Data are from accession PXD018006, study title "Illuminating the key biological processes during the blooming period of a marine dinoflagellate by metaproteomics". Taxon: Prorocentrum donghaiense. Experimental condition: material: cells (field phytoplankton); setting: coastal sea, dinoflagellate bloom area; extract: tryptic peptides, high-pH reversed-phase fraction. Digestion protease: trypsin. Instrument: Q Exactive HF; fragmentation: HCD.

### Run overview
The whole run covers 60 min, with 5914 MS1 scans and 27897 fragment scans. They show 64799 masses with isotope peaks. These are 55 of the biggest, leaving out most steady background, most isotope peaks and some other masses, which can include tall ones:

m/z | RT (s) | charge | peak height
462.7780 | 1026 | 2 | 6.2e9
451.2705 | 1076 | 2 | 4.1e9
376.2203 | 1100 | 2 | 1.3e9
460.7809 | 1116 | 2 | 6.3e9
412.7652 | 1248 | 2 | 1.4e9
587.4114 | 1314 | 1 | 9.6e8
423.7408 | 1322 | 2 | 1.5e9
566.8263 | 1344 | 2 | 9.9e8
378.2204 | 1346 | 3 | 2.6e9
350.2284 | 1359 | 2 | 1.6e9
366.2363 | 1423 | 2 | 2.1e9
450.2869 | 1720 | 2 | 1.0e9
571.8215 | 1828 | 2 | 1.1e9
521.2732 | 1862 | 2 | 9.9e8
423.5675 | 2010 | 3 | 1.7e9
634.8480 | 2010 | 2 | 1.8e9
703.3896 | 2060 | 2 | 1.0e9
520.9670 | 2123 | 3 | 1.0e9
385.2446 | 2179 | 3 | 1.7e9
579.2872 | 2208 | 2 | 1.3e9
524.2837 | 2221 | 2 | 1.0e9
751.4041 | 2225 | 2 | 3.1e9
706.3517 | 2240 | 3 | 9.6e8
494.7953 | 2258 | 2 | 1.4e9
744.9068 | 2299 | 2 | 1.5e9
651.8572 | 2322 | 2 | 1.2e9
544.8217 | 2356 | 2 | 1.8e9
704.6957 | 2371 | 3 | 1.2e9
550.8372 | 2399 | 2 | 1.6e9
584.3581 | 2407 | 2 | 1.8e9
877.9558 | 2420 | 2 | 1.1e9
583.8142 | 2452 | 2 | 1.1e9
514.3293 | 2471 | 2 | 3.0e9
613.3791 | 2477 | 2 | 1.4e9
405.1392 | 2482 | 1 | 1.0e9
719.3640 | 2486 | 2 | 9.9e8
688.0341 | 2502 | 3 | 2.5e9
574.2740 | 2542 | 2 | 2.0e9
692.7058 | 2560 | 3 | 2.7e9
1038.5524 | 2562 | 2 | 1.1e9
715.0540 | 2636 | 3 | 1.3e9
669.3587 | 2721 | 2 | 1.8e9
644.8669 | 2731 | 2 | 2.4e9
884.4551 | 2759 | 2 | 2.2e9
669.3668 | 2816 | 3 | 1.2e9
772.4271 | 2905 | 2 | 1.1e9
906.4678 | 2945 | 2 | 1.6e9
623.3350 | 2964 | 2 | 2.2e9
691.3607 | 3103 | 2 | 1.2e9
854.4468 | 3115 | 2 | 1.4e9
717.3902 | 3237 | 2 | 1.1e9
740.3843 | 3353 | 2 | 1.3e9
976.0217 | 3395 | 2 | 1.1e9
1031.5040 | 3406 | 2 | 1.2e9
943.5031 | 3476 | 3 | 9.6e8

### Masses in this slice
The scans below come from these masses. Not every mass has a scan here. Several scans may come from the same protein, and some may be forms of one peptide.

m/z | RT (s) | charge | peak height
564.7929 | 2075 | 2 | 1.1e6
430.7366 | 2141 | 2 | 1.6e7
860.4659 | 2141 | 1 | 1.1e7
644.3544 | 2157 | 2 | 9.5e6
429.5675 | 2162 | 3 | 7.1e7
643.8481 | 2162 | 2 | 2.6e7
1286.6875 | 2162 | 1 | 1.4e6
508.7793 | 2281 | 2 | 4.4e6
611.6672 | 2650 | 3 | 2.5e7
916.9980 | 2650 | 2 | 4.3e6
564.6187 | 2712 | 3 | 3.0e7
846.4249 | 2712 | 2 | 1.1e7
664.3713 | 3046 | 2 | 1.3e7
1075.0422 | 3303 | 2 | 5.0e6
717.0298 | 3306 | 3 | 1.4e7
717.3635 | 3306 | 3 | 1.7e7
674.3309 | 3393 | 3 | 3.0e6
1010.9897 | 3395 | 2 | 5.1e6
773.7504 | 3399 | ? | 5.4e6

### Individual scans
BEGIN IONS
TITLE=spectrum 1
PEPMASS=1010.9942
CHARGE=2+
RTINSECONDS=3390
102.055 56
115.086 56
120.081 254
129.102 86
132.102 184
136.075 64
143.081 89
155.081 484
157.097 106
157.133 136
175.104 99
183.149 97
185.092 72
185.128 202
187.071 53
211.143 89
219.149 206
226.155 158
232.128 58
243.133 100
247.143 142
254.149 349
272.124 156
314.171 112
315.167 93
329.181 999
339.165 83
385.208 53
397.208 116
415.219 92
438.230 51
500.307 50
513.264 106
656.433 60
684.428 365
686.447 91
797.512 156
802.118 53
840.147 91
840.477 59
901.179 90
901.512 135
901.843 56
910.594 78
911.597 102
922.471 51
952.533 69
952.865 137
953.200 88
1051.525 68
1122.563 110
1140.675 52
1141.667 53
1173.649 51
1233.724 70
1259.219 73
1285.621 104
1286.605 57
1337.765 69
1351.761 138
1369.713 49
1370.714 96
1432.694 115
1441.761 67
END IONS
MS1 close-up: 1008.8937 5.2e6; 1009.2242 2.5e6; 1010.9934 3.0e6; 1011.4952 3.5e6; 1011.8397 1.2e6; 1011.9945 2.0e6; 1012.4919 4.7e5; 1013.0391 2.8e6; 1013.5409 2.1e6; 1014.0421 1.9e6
Ion assignments: 120.081 is immonium F | 219.149 is a2 | 247.143 is b2 | 1432.694 is y11 | 1122.563 is y9 | 1285.621 is y10 | 1051.525 is y8 | 136.075 is immonium Y | 102.055 is immonium E | 922.471 is y7
Putative IDs:
1) FVADGVFYAELNEFLMR: probable, 90%
Source protein: 40S ribosomal protein S3 (PCOR1329_LOCUS20157, A0ABN9RFS7, Prorocentrum cordatum)

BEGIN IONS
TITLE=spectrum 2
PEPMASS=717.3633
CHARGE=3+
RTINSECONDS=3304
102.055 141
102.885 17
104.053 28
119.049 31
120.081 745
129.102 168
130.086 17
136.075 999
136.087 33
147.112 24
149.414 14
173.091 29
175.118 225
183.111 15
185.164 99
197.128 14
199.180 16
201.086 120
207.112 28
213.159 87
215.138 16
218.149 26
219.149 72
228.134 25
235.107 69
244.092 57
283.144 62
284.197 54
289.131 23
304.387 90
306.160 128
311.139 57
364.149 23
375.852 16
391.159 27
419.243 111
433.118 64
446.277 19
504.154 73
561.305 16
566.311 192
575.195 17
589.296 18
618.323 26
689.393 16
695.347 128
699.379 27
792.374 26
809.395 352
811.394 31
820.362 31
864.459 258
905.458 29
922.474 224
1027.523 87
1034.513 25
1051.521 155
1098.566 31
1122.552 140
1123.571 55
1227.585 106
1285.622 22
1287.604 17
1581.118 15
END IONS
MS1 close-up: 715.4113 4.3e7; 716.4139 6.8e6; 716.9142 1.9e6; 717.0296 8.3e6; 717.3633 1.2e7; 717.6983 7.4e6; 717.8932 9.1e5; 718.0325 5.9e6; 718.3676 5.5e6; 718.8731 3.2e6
Ion assignments: 136.075 is immonium Y | 120.081 is immonium F | 809.395 is y6 | 864.459 is b8 | 175.118 is y1 | 922.474 is y7 | 566.311 is y4 | 1051.521 is y8 | 102.055 is immonium E | 1122.552 is y9 | 695.347 is y5 | 306.160 is y2 | 201.086 is int(AE) | 419.243 is y3 | 1027.523 is b9 | 235.107 is int(YA) | 283.144 is int(FY-CO) | 244.092 is int(NE) | 311.139 is int(FY) | 1098.566 is b10 | 905.458 is y7-NH3 | 173.091 is int(AE-CO) | 104.053 is immonium M | 207.112 is int(YA-CO) | 391.159 is int(NEF) | 699.379 is b7-H2O | 792.374 is y6-NH3 | 618.323 is b6 | 228.134 is int(LN) | 289.131 is y2-NH3 | 364.149 is int(YAE) | 1285.622 is y10 | 446.277 is b4 | 561.305 is b5
Putative IDs:
1) KFVADGVFYAELNEFLMR with an M+1 precursor: secure, 99%
Source protein: 40S ribosomal protein S3 (PCOR1329_LOCUS20157, A0ABN9RFS7, Prorocentrum cordatum)

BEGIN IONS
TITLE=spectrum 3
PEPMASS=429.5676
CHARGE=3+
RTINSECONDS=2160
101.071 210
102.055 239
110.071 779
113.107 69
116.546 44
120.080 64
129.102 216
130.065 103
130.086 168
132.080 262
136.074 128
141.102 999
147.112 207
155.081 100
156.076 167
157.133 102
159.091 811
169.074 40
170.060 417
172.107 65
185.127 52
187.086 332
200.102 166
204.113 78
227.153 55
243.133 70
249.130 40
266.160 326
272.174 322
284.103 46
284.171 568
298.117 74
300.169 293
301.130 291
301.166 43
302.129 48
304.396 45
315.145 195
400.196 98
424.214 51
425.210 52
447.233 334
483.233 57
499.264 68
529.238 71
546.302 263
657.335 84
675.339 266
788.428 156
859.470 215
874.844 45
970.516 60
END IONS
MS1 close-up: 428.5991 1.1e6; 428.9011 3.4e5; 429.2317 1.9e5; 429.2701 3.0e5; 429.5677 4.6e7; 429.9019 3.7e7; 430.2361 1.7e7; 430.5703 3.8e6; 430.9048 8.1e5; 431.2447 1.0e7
Ion assignments: 159.091 is immonium W | 110.071 is immonium H | 284.171 is y2 | 447.233 is y3 | 266.160 is y2-H2O | 272.174 is a2 | 300.169 is b2 | 301.130 is int(YH) | 675.339 is y5 | 546.302 is y4 | 102.055 is immonium E | 129.102 is y1-H2O | 859.470 is y7 | 101.071 is immonium Q | 147.112 is y1 | 315.145 is int(WQ) | 130.086 is y1-NH3 | 200.102 is int(QA) | 788.428 is y6 | 136.074 is immonium Y | 157.133 is int(AL-CO) | 400.196 is int(VYH) | 657.335 is y5-H2O | 529.238 is int(EVYH) | 243.133 is int(LE) | 499.264 is b4 | 172.107 is int(QA-CO) | 185.127 is int(AL)
Putative IDs:
1) LWQALEVYHK: secure, 98%
Source protein: Uncharacterized protein (PCOR1329_LOCUS67617, A0ABN9WI93, Prorocentrum cordatum)

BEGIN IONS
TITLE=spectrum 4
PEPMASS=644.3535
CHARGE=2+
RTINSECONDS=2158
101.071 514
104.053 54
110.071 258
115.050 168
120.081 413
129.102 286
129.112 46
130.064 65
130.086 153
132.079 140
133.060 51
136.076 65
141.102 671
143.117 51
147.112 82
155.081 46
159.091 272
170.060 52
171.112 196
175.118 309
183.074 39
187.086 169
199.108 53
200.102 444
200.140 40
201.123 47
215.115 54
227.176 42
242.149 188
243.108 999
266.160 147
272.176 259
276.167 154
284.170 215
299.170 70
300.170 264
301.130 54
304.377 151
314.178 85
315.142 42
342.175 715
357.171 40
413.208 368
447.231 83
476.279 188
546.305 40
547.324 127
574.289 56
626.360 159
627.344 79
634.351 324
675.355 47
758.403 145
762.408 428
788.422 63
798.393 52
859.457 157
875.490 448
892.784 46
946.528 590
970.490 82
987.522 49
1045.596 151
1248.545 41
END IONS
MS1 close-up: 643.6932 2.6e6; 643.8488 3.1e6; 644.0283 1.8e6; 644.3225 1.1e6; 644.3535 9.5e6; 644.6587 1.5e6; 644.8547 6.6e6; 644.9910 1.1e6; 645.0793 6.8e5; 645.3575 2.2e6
Ion assignments: 101.071 is immonium Q | 129.102 is y1-H2O | 159.091 is immonium W | 300.170 is b2 | 272.176 is a2 | 110.071 is immonium H | 284.170 is y2 | 859.457 is y7 | 130.086 is y1-NH3 | 266.160 is y2-H2O | 447.231 is y3 | 970.490 is y8-NH3 | 147.112 is y1 | 136.076 is immonium Y | 788.422 is y6 | 987.522 is y8 | 675.355 is y5 | 546.305 is y4
Putative IDs:
1) LWQALEVYHK with an M+1 precursor: probable, 90%
Source protein: Uncharacterized protein (PCOR1329_LOCUS67617, A0ABN9WI93, Prorocentrum cordatum)

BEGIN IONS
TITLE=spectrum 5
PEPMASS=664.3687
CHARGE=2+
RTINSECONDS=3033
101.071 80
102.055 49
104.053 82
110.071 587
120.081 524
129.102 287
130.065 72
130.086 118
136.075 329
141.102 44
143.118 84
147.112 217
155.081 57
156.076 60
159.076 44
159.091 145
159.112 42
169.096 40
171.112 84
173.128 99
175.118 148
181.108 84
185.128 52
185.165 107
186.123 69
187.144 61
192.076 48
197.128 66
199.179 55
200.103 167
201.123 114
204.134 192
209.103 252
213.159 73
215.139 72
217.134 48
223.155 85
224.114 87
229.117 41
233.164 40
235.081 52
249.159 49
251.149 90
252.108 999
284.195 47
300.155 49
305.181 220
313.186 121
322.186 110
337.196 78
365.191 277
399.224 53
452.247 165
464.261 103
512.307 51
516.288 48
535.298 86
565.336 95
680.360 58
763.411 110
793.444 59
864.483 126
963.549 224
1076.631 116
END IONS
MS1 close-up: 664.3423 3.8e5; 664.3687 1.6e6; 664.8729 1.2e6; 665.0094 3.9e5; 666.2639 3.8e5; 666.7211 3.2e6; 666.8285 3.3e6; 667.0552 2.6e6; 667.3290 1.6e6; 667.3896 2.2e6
Ion assignments: 252.108 is b2 | 110.071 is immonium H | 120.081 is immonium F | 129.102 is y1-H2O | 365.191 is b3 | 963.549 is y9 | 305.181 is y3 | 147.112 is y1 | 204.134 is y2 | 452.247 is y4 | 864.483 is y8 | 130.086 is y1-NH3 | 1076.631 is y10 | 201.123 is int(LD-CO) | 763.411 is b7 | 185.165 is int(IV-CO) | 464.261 is b4 | 565.336 is y5 | 251.149 is int(HI) | 224.114 is a2 | 535.298 is b5 | 223.155 is int(HI-CO) | 171.112 is int(VA) | 143.118 is int(VA-CO) | 337.196 is a3 | 213.159 is int(IV) | 186.123 is y2-H2O | 793.444 is y7 | 680.360 is y6 | 399.224 is int(VALD) | 185.128 is int(AL) | 300.155 is int(ALD) | 284.195 is int(IVA) | 159.076 is int(TG) | 229.117 is int(LD)
Putative IDs:
1) (carb)-AHIVALDIFTGK: probable, 85%
2) something else: outside chance, 15%
Source protein: Translation initiation factor 5A C-terminal domain-containing protein (PCOR1329_LOCUS1381, A0ABN9PDB6, Prorocentrum cordatum)

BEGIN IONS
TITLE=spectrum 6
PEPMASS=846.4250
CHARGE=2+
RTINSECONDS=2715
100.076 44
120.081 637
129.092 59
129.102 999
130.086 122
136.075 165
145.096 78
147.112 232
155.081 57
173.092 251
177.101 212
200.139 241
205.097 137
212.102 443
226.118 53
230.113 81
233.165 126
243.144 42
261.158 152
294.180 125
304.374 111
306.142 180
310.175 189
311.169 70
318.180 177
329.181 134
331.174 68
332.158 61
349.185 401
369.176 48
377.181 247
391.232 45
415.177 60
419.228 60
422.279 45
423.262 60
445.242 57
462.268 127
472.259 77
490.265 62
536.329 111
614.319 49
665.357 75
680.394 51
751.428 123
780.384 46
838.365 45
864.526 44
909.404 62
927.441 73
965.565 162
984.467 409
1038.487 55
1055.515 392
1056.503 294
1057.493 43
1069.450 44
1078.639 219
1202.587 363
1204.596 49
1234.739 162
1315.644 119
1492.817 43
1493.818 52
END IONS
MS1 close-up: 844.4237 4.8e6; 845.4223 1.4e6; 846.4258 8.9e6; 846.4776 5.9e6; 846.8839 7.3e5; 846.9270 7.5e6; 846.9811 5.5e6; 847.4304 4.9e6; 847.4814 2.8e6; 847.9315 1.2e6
Ion assignments: 129.102 is y1-H2O | 120.081 is immonium F | 212.102 is b3-H2O | 984.467 is y8 | 349.185 is a4 | 1055.515 is y9 | 1202.587 is y10 | 173.092 is b2 | 377.181 is b4 | 147.112 is y1 | 177.101 is int(GF-CO) | 306.142 is int(TGF) | 318.180 is int(GFL) | 261.158 is int(FL) | 205.097 is int(GF) | 462.268 is a5 | 233.165 is int(FL-CO) | 294.180 is y2 | 130.086 is y1-NH3 | 1315.644 is y11 | 230.113 is b3 | 145.096 is a2 | 472.259 is b5-H2O | 665.357 is y5 | 927.441 is y7 | 490.265 is b5 | 419.228 is int(TGFL) | 155.081 is b2-H2O | 1038.487 is y9-NH3 | 780.384 is y6 | 422.279 is y3 | 243.144 is int(NK)
Putative IDs:
1) ATGFLFAGFDENKFK: secure, 99%
Source protein: Uncharacterized protein (PCOR1329_LOCUS67617, A0ABN9WI93, Prorocentrum cordatum)

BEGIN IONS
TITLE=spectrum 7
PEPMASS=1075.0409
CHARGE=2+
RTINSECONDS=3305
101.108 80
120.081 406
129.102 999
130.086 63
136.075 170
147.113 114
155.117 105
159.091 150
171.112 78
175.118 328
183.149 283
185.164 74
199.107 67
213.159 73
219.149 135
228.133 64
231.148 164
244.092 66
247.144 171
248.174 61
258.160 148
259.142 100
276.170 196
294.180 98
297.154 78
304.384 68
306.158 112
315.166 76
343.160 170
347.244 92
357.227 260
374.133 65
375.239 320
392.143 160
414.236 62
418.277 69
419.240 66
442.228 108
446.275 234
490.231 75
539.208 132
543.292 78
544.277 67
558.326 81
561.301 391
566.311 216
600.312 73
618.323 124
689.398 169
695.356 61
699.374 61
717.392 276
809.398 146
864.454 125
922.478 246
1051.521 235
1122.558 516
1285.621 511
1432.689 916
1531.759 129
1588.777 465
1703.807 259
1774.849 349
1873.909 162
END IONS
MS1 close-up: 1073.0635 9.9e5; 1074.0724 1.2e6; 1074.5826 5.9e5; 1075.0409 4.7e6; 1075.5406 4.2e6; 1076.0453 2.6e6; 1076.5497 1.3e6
Against scan 1, this peptide measures about 128.09 Da heavier. Shared peaks include that scan's y7, y8, y9, y10 and y11. Moved by the same mass: that scan's b2 to 375.239 (b3 here).
Ion assignments: 1432.689 is y11 | 1122.558 is y9 | 1285.621 is y10 | 1588.777 is y13 | 120.081 is immonium F | 561.301 is b5 | 1774.849 is y15 | 175.118 is y1 | 375.239 is b3 | 717.392 is b7 | 357.227 is b3-H2O | 1703.807 is y14 | 922.478 is y7 | 1051.521 is y8 | 446.275 is b4 | 566.311 is y4 | 276.170 is b2 | 247.144 is int(FV) | 136.075 is immonium Y | 343.160 is int(VADG) | 689.398 is a7 | 1873.909 is y16 | 258.160 is b2-H2O | 809.398 is y6 | 219.149 is int(FV-CO) | 1531.759 is y12 | 864.454 is b8 | 618.323 is b6 | 306.158 is y2 | 259.142 is b2-NH3 | 347.244 is a3 | 101.108 is a1 | 543.292 is b5-H2O | 171.112 is int(VA) | 600.312 is b6-H2O | 418.277 is a4 | 544.277 is b5-NH3 | 244.092 is int(NE) | 419.240 is y3 | 228.133 is int(LN) | 248.174 is a2 | 695.356 is y5 | 699.374 is b7-H2O
Putative IDs:
1) KFVADGVFYAELNEFLMR: secure, 99%
Source protein: 40S ribosomal protein S3 (PCOR1329_LOCUS20157, A0ABN9RFS7, Prorocentrum cordatum)

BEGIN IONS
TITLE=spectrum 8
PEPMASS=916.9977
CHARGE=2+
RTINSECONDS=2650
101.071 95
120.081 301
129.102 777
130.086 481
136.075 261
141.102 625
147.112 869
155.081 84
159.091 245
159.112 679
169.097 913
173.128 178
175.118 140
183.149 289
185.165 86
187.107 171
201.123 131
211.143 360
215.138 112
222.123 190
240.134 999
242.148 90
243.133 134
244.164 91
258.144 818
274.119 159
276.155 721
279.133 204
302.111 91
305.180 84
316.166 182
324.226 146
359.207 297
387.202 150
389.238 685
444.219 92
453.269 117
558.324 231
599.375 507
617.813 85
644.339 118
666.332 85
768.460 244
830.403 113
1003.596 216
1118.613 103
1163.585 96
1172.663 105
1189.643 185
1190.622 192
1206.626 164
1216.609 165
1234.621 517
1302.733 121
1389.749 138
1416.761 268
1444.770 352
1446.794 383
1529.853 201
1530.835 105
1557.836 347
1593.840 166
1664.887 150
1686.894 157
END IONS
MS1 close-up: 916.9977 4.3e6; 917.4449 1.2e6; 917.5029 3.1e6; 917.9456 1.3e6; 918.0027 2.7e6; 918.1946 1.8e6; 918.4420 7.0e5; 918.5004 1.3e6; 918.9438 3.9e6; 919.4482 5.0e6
Ion assignments: 240.134 is b3 | 169.097 is b2 | 147.112 is y1 | 258.144 is y2-H2O | 129.102 is y1-H2O | 276.155 is y2 | 389.238 is y3 | 141.102 is a2 | 1234.621 is b12 | 599.375 is y5 | 130.086 is y1-NH3 | 1446.794 is y13 | 211.143 is int(PI) | 1444.770 is b14 | 1557.836 is b15 | 120.081 is immonium F | 359.207 is a4 | 183.149 is int(PI-CO) | 1416.761 is a14 | 1003.596 is y8 | 1529.853 is a15 | 222.123 is b3-H2O | 1189.643 is y10 | 316.166 is int(PAF) | 173.128 is int(SL-CO) | 1593.840 is y14 | 1216.609 is b12-H2O | 1206.626 is a12 | 1686.894 is b16 | 1664.887 is y15 | 387.202 is b4 | 324.226 is int(PII) | 1389.749 is y12 | 243.133 is int(IE) | 201.123 is int(SL) | 1302.733 is y11 | 644.339 is b7 | 453.269 is int(PIIE) | 830.403 is b9 | 215.138 is int(IE-CO) | 1118.613 is y9 | 444.219 is b5 | 617.813 is b12^2 | 666.332 is b13^2
Putative IDs:
1) APAFGSLADRFTPIIEK: secure, 99%
Source protein: Uncharacterized protein (PCOR1329_LOCUS46941, A0ABN9UB51, Prorocentrum cordatum)

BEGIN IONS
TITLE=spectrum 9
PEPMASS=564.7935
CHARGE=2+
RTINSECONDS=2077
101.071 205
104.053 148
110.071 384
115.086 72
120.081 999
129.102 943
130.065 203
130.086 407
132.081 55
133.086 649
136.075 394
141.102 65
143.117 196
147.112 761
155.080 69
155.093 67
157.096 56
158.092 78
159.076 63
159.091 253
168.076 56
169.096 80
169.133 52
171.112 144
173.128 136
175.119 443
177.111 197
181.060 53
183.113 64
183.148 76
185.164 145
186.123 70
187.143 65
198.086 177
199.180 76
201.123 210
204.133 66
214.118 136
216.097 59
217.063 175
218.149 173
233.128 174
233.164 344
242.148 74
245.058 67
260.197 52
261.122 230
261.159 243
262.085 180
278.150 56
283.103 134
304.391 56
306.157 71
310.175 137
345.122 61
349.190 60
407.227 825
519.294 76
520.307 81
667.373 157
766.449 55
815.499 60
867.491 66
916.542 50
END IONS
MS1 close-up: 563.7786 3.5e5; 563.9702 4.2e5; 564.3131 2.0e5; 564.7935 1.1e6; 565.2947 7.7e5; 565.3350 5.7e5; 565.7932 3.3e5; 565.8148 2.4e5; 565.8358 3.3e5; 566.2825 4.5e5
Ion assignments: 120.081 is immonium F | 129.102 is y1-H2O | 407.227 is y3 | 147.112 is y1 | 130.086 is y1-NH3 | 136.075 is immonium Y | 262.085 is b2 | 198.086 is b2-CH4SO | 667.373 is y5 | 104.053 is immonium M | 310.175 is y2 | 520.307 is y4 | 245.058 is b2-NH3 | 867.491 is y7 | 345.122 is b3-H2O | 766.449 is y6
Putative IDs:
1) M(ox)NTVFLPYK: probable, 95%
Source protein: ER membrane protein complex subunit 4 (PCOR1329_LOCUS58359, A0ABN9VII9, Prorocentrum cordatum)

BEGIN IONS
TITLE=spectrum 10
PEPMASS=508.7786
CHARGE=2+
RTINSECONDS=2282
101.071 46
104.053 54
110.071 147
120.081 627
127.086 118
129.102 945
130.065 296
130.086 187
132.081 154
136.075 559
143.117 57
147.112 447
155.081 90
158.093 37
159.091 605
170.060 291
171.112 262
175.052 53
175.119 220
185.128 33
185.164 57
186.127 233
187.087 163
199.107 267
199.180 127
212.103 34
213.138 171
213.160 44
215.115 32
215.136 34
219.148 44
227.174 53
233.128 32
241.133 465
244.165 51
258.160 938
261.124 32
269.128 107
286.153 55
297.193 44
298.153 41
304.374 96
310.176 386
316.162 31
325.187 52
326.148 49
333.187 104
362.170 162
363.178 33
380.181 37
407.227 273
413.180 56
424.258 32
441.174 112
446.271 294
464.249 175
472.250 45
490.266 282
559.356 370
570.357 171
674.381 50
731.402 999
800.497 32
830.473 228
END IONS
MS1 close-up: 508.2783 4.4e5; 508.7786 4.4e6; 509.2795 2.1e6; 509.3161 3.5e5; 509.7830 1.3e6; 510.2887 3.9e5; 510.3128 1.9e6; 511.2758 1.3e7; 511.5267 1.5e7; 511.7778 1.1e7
Ion assignments: 731.402 is y7 | 258.160 is a2 | 159.091 is immonium W | 559.356 is y5 | 446.271 is y4 | 407.227 is y8-NH3^2 | 830.473 is y8 | 175.119 is y1 | 333.187 is y3 | 286.153 is b2 | 674.381 is y6 | 158.093 is y1-NH3 | 215.115 is y2-NH3 | 316.162 is y3-NH3
Putative IDs:
1) WVGDIITGR: secure, 99%
Source protein: Uncharacterized protein (PCOR1329_LOCUS77310, A0ABN9XJA6, Prorocentrum cordatum)

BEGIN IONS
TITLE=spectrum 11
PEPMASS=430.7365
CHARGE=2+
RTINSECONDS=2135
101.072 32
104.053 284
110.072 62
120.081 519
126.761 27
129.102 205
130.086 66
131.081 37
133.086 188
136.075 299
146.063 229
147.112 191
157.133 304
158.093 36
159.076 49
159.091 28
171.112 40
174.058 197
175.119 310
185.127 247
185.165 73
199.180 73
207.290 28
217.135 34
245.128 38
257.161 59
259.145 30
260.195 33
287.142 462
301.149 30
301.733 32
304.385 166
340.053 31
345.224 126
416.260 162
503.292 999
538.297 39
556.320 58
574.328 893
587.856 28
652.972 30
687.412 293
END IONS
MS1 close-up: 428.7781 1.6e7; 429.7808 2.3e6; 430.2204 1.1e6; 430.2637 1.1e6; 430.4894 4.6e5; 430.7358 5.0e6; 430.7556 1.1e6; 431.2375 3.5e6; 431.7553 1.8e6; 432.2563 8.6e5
Ion assignments: 503.292 is y5 | 574.328 is y6 | 287.142 is b2 | 175.119 is y1 | 157.133 is int(LA-CO) | 687.412 is y7 | 104.053 is immonium M | 185.127 is int(LA) | 146.063 is a1 | 174.058 is b1 | 416.260 is y4 | 345.224 is y3 | 556.320 is y6-H2O | 159.076 is int(AS) | 171.112 is int(LG) | 131.081 is int(AS-CO) | 158.093 is y1-NH3 | 259.145 is a2
Putative IDs:
1) (ac)-MLASALGR: secure, 99%
Source protein: Uncharacterized protein (PCOR1329_LOCUS34416, A0ABN9T0L2, Prorocentrum cordatum)

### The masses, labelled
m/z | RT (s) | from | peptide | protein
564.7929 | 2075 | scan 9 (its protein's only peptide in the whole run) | M(ox)NTVFLPYK | ER membrane protein complex subunit 4 (A0ABN9VII9) (rests on one peptide)
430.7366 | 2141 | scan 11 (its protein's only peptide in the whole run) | (ac)-MLASALGR | Uncharacterized protein (A0ABN9T0L2) (rests on one peptide)
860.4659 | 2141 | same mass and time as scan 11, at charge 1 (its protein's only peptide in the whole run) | (ac)-MLASALGR | Uncharacterized protein (A0ABN9T0L2) (rests on one peptide)
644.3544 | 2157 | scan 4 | LWQALEVYHK with an M+1 precursor | Uncharacterized protein (A0ABN9WI93)
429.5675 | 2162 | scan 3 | LWQALEVYHK | Uncharacterized protein (A0ABN9WI93)
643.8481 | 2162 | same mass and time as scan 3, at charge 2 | LWQALEVYHK | Uncharacterized protein (A0ABN9WI93)
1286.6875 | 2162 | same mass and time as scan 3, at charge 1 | LWQALEVYHK | Uncharacterized protein (A0ABN9WI93)
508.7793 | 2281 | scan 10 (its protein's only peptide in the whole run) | WVGDIITGR | Uncharacterized protein (A0ABN9XJA6) (rests on one peptide)
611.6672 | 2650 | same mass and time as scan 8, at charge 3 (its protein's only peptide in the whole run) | APAFGSLADRFTPIIEK | Uncharacterized protein (A0ABN9UB51) (rests on one peptide)
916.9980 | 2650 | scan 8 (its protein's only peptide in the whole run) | APAFGSLADRFTPIIEK | Uncharacterized protein (A0ABN9UB51) (rests on one peptide)
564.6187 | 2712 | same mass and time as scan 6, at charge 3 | ATGFLFAGFDENKFK | Uncharacterized protein (A0ABN9WI93)
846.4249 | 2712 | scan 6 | ATGFLFAGFDENKFK | Uncharacterized protein (A0ABN9WI93)
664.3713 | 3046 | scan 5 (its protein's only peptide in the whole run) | (carb)-AHIVALDIFTGK | Translation initiation factor 5A C-terminal domain-containing protein (A0ABN9PDB6) (rests on one peptide)
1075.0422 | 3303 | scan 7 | KFVADGVFYAELNEFLMR | 40S ribosomal protein S3 (A0ABN9RFS7)
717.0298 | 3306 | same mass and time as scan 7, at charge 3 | KFVADGVFYAELNEFLMR | 40S ribosomal protein S3 (A0ABN9RFS7)
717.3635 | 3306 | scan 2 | KFVADGVFYAELNEFLMR with an M+1 precursor | 40S ribosomal protein S3 (A0ABN9RFS7)
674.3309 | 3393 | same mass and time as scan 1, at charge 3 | FVADGVFYAELNEFLMR | 40S ribosomal protein S3 (A0ABN9RFS7)
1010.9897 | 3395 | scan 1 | FVADGVFYAELNEFLMR | 40S ribosomal protein S3 (A0ABN9RFS7)
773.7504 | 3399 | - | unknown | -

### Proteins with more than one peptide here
- Scans 1, 2 and 7: 2 peptides of 40S ribosomal protein S3 (PCOR1329_LOCUS20157, A0ABN9RFS7, Prorocentrum cordatum). These scans cover residues 12-29 of its 235 residues.
- Scans 3, 4 and 6: 2 peptides of Uncharacterized protein (PCOR1329_LOCUS67617, A0ABN9WI93, Prorocentrum cordatum). These scans cover residues 60-74 and 77-86 of its 112 residues.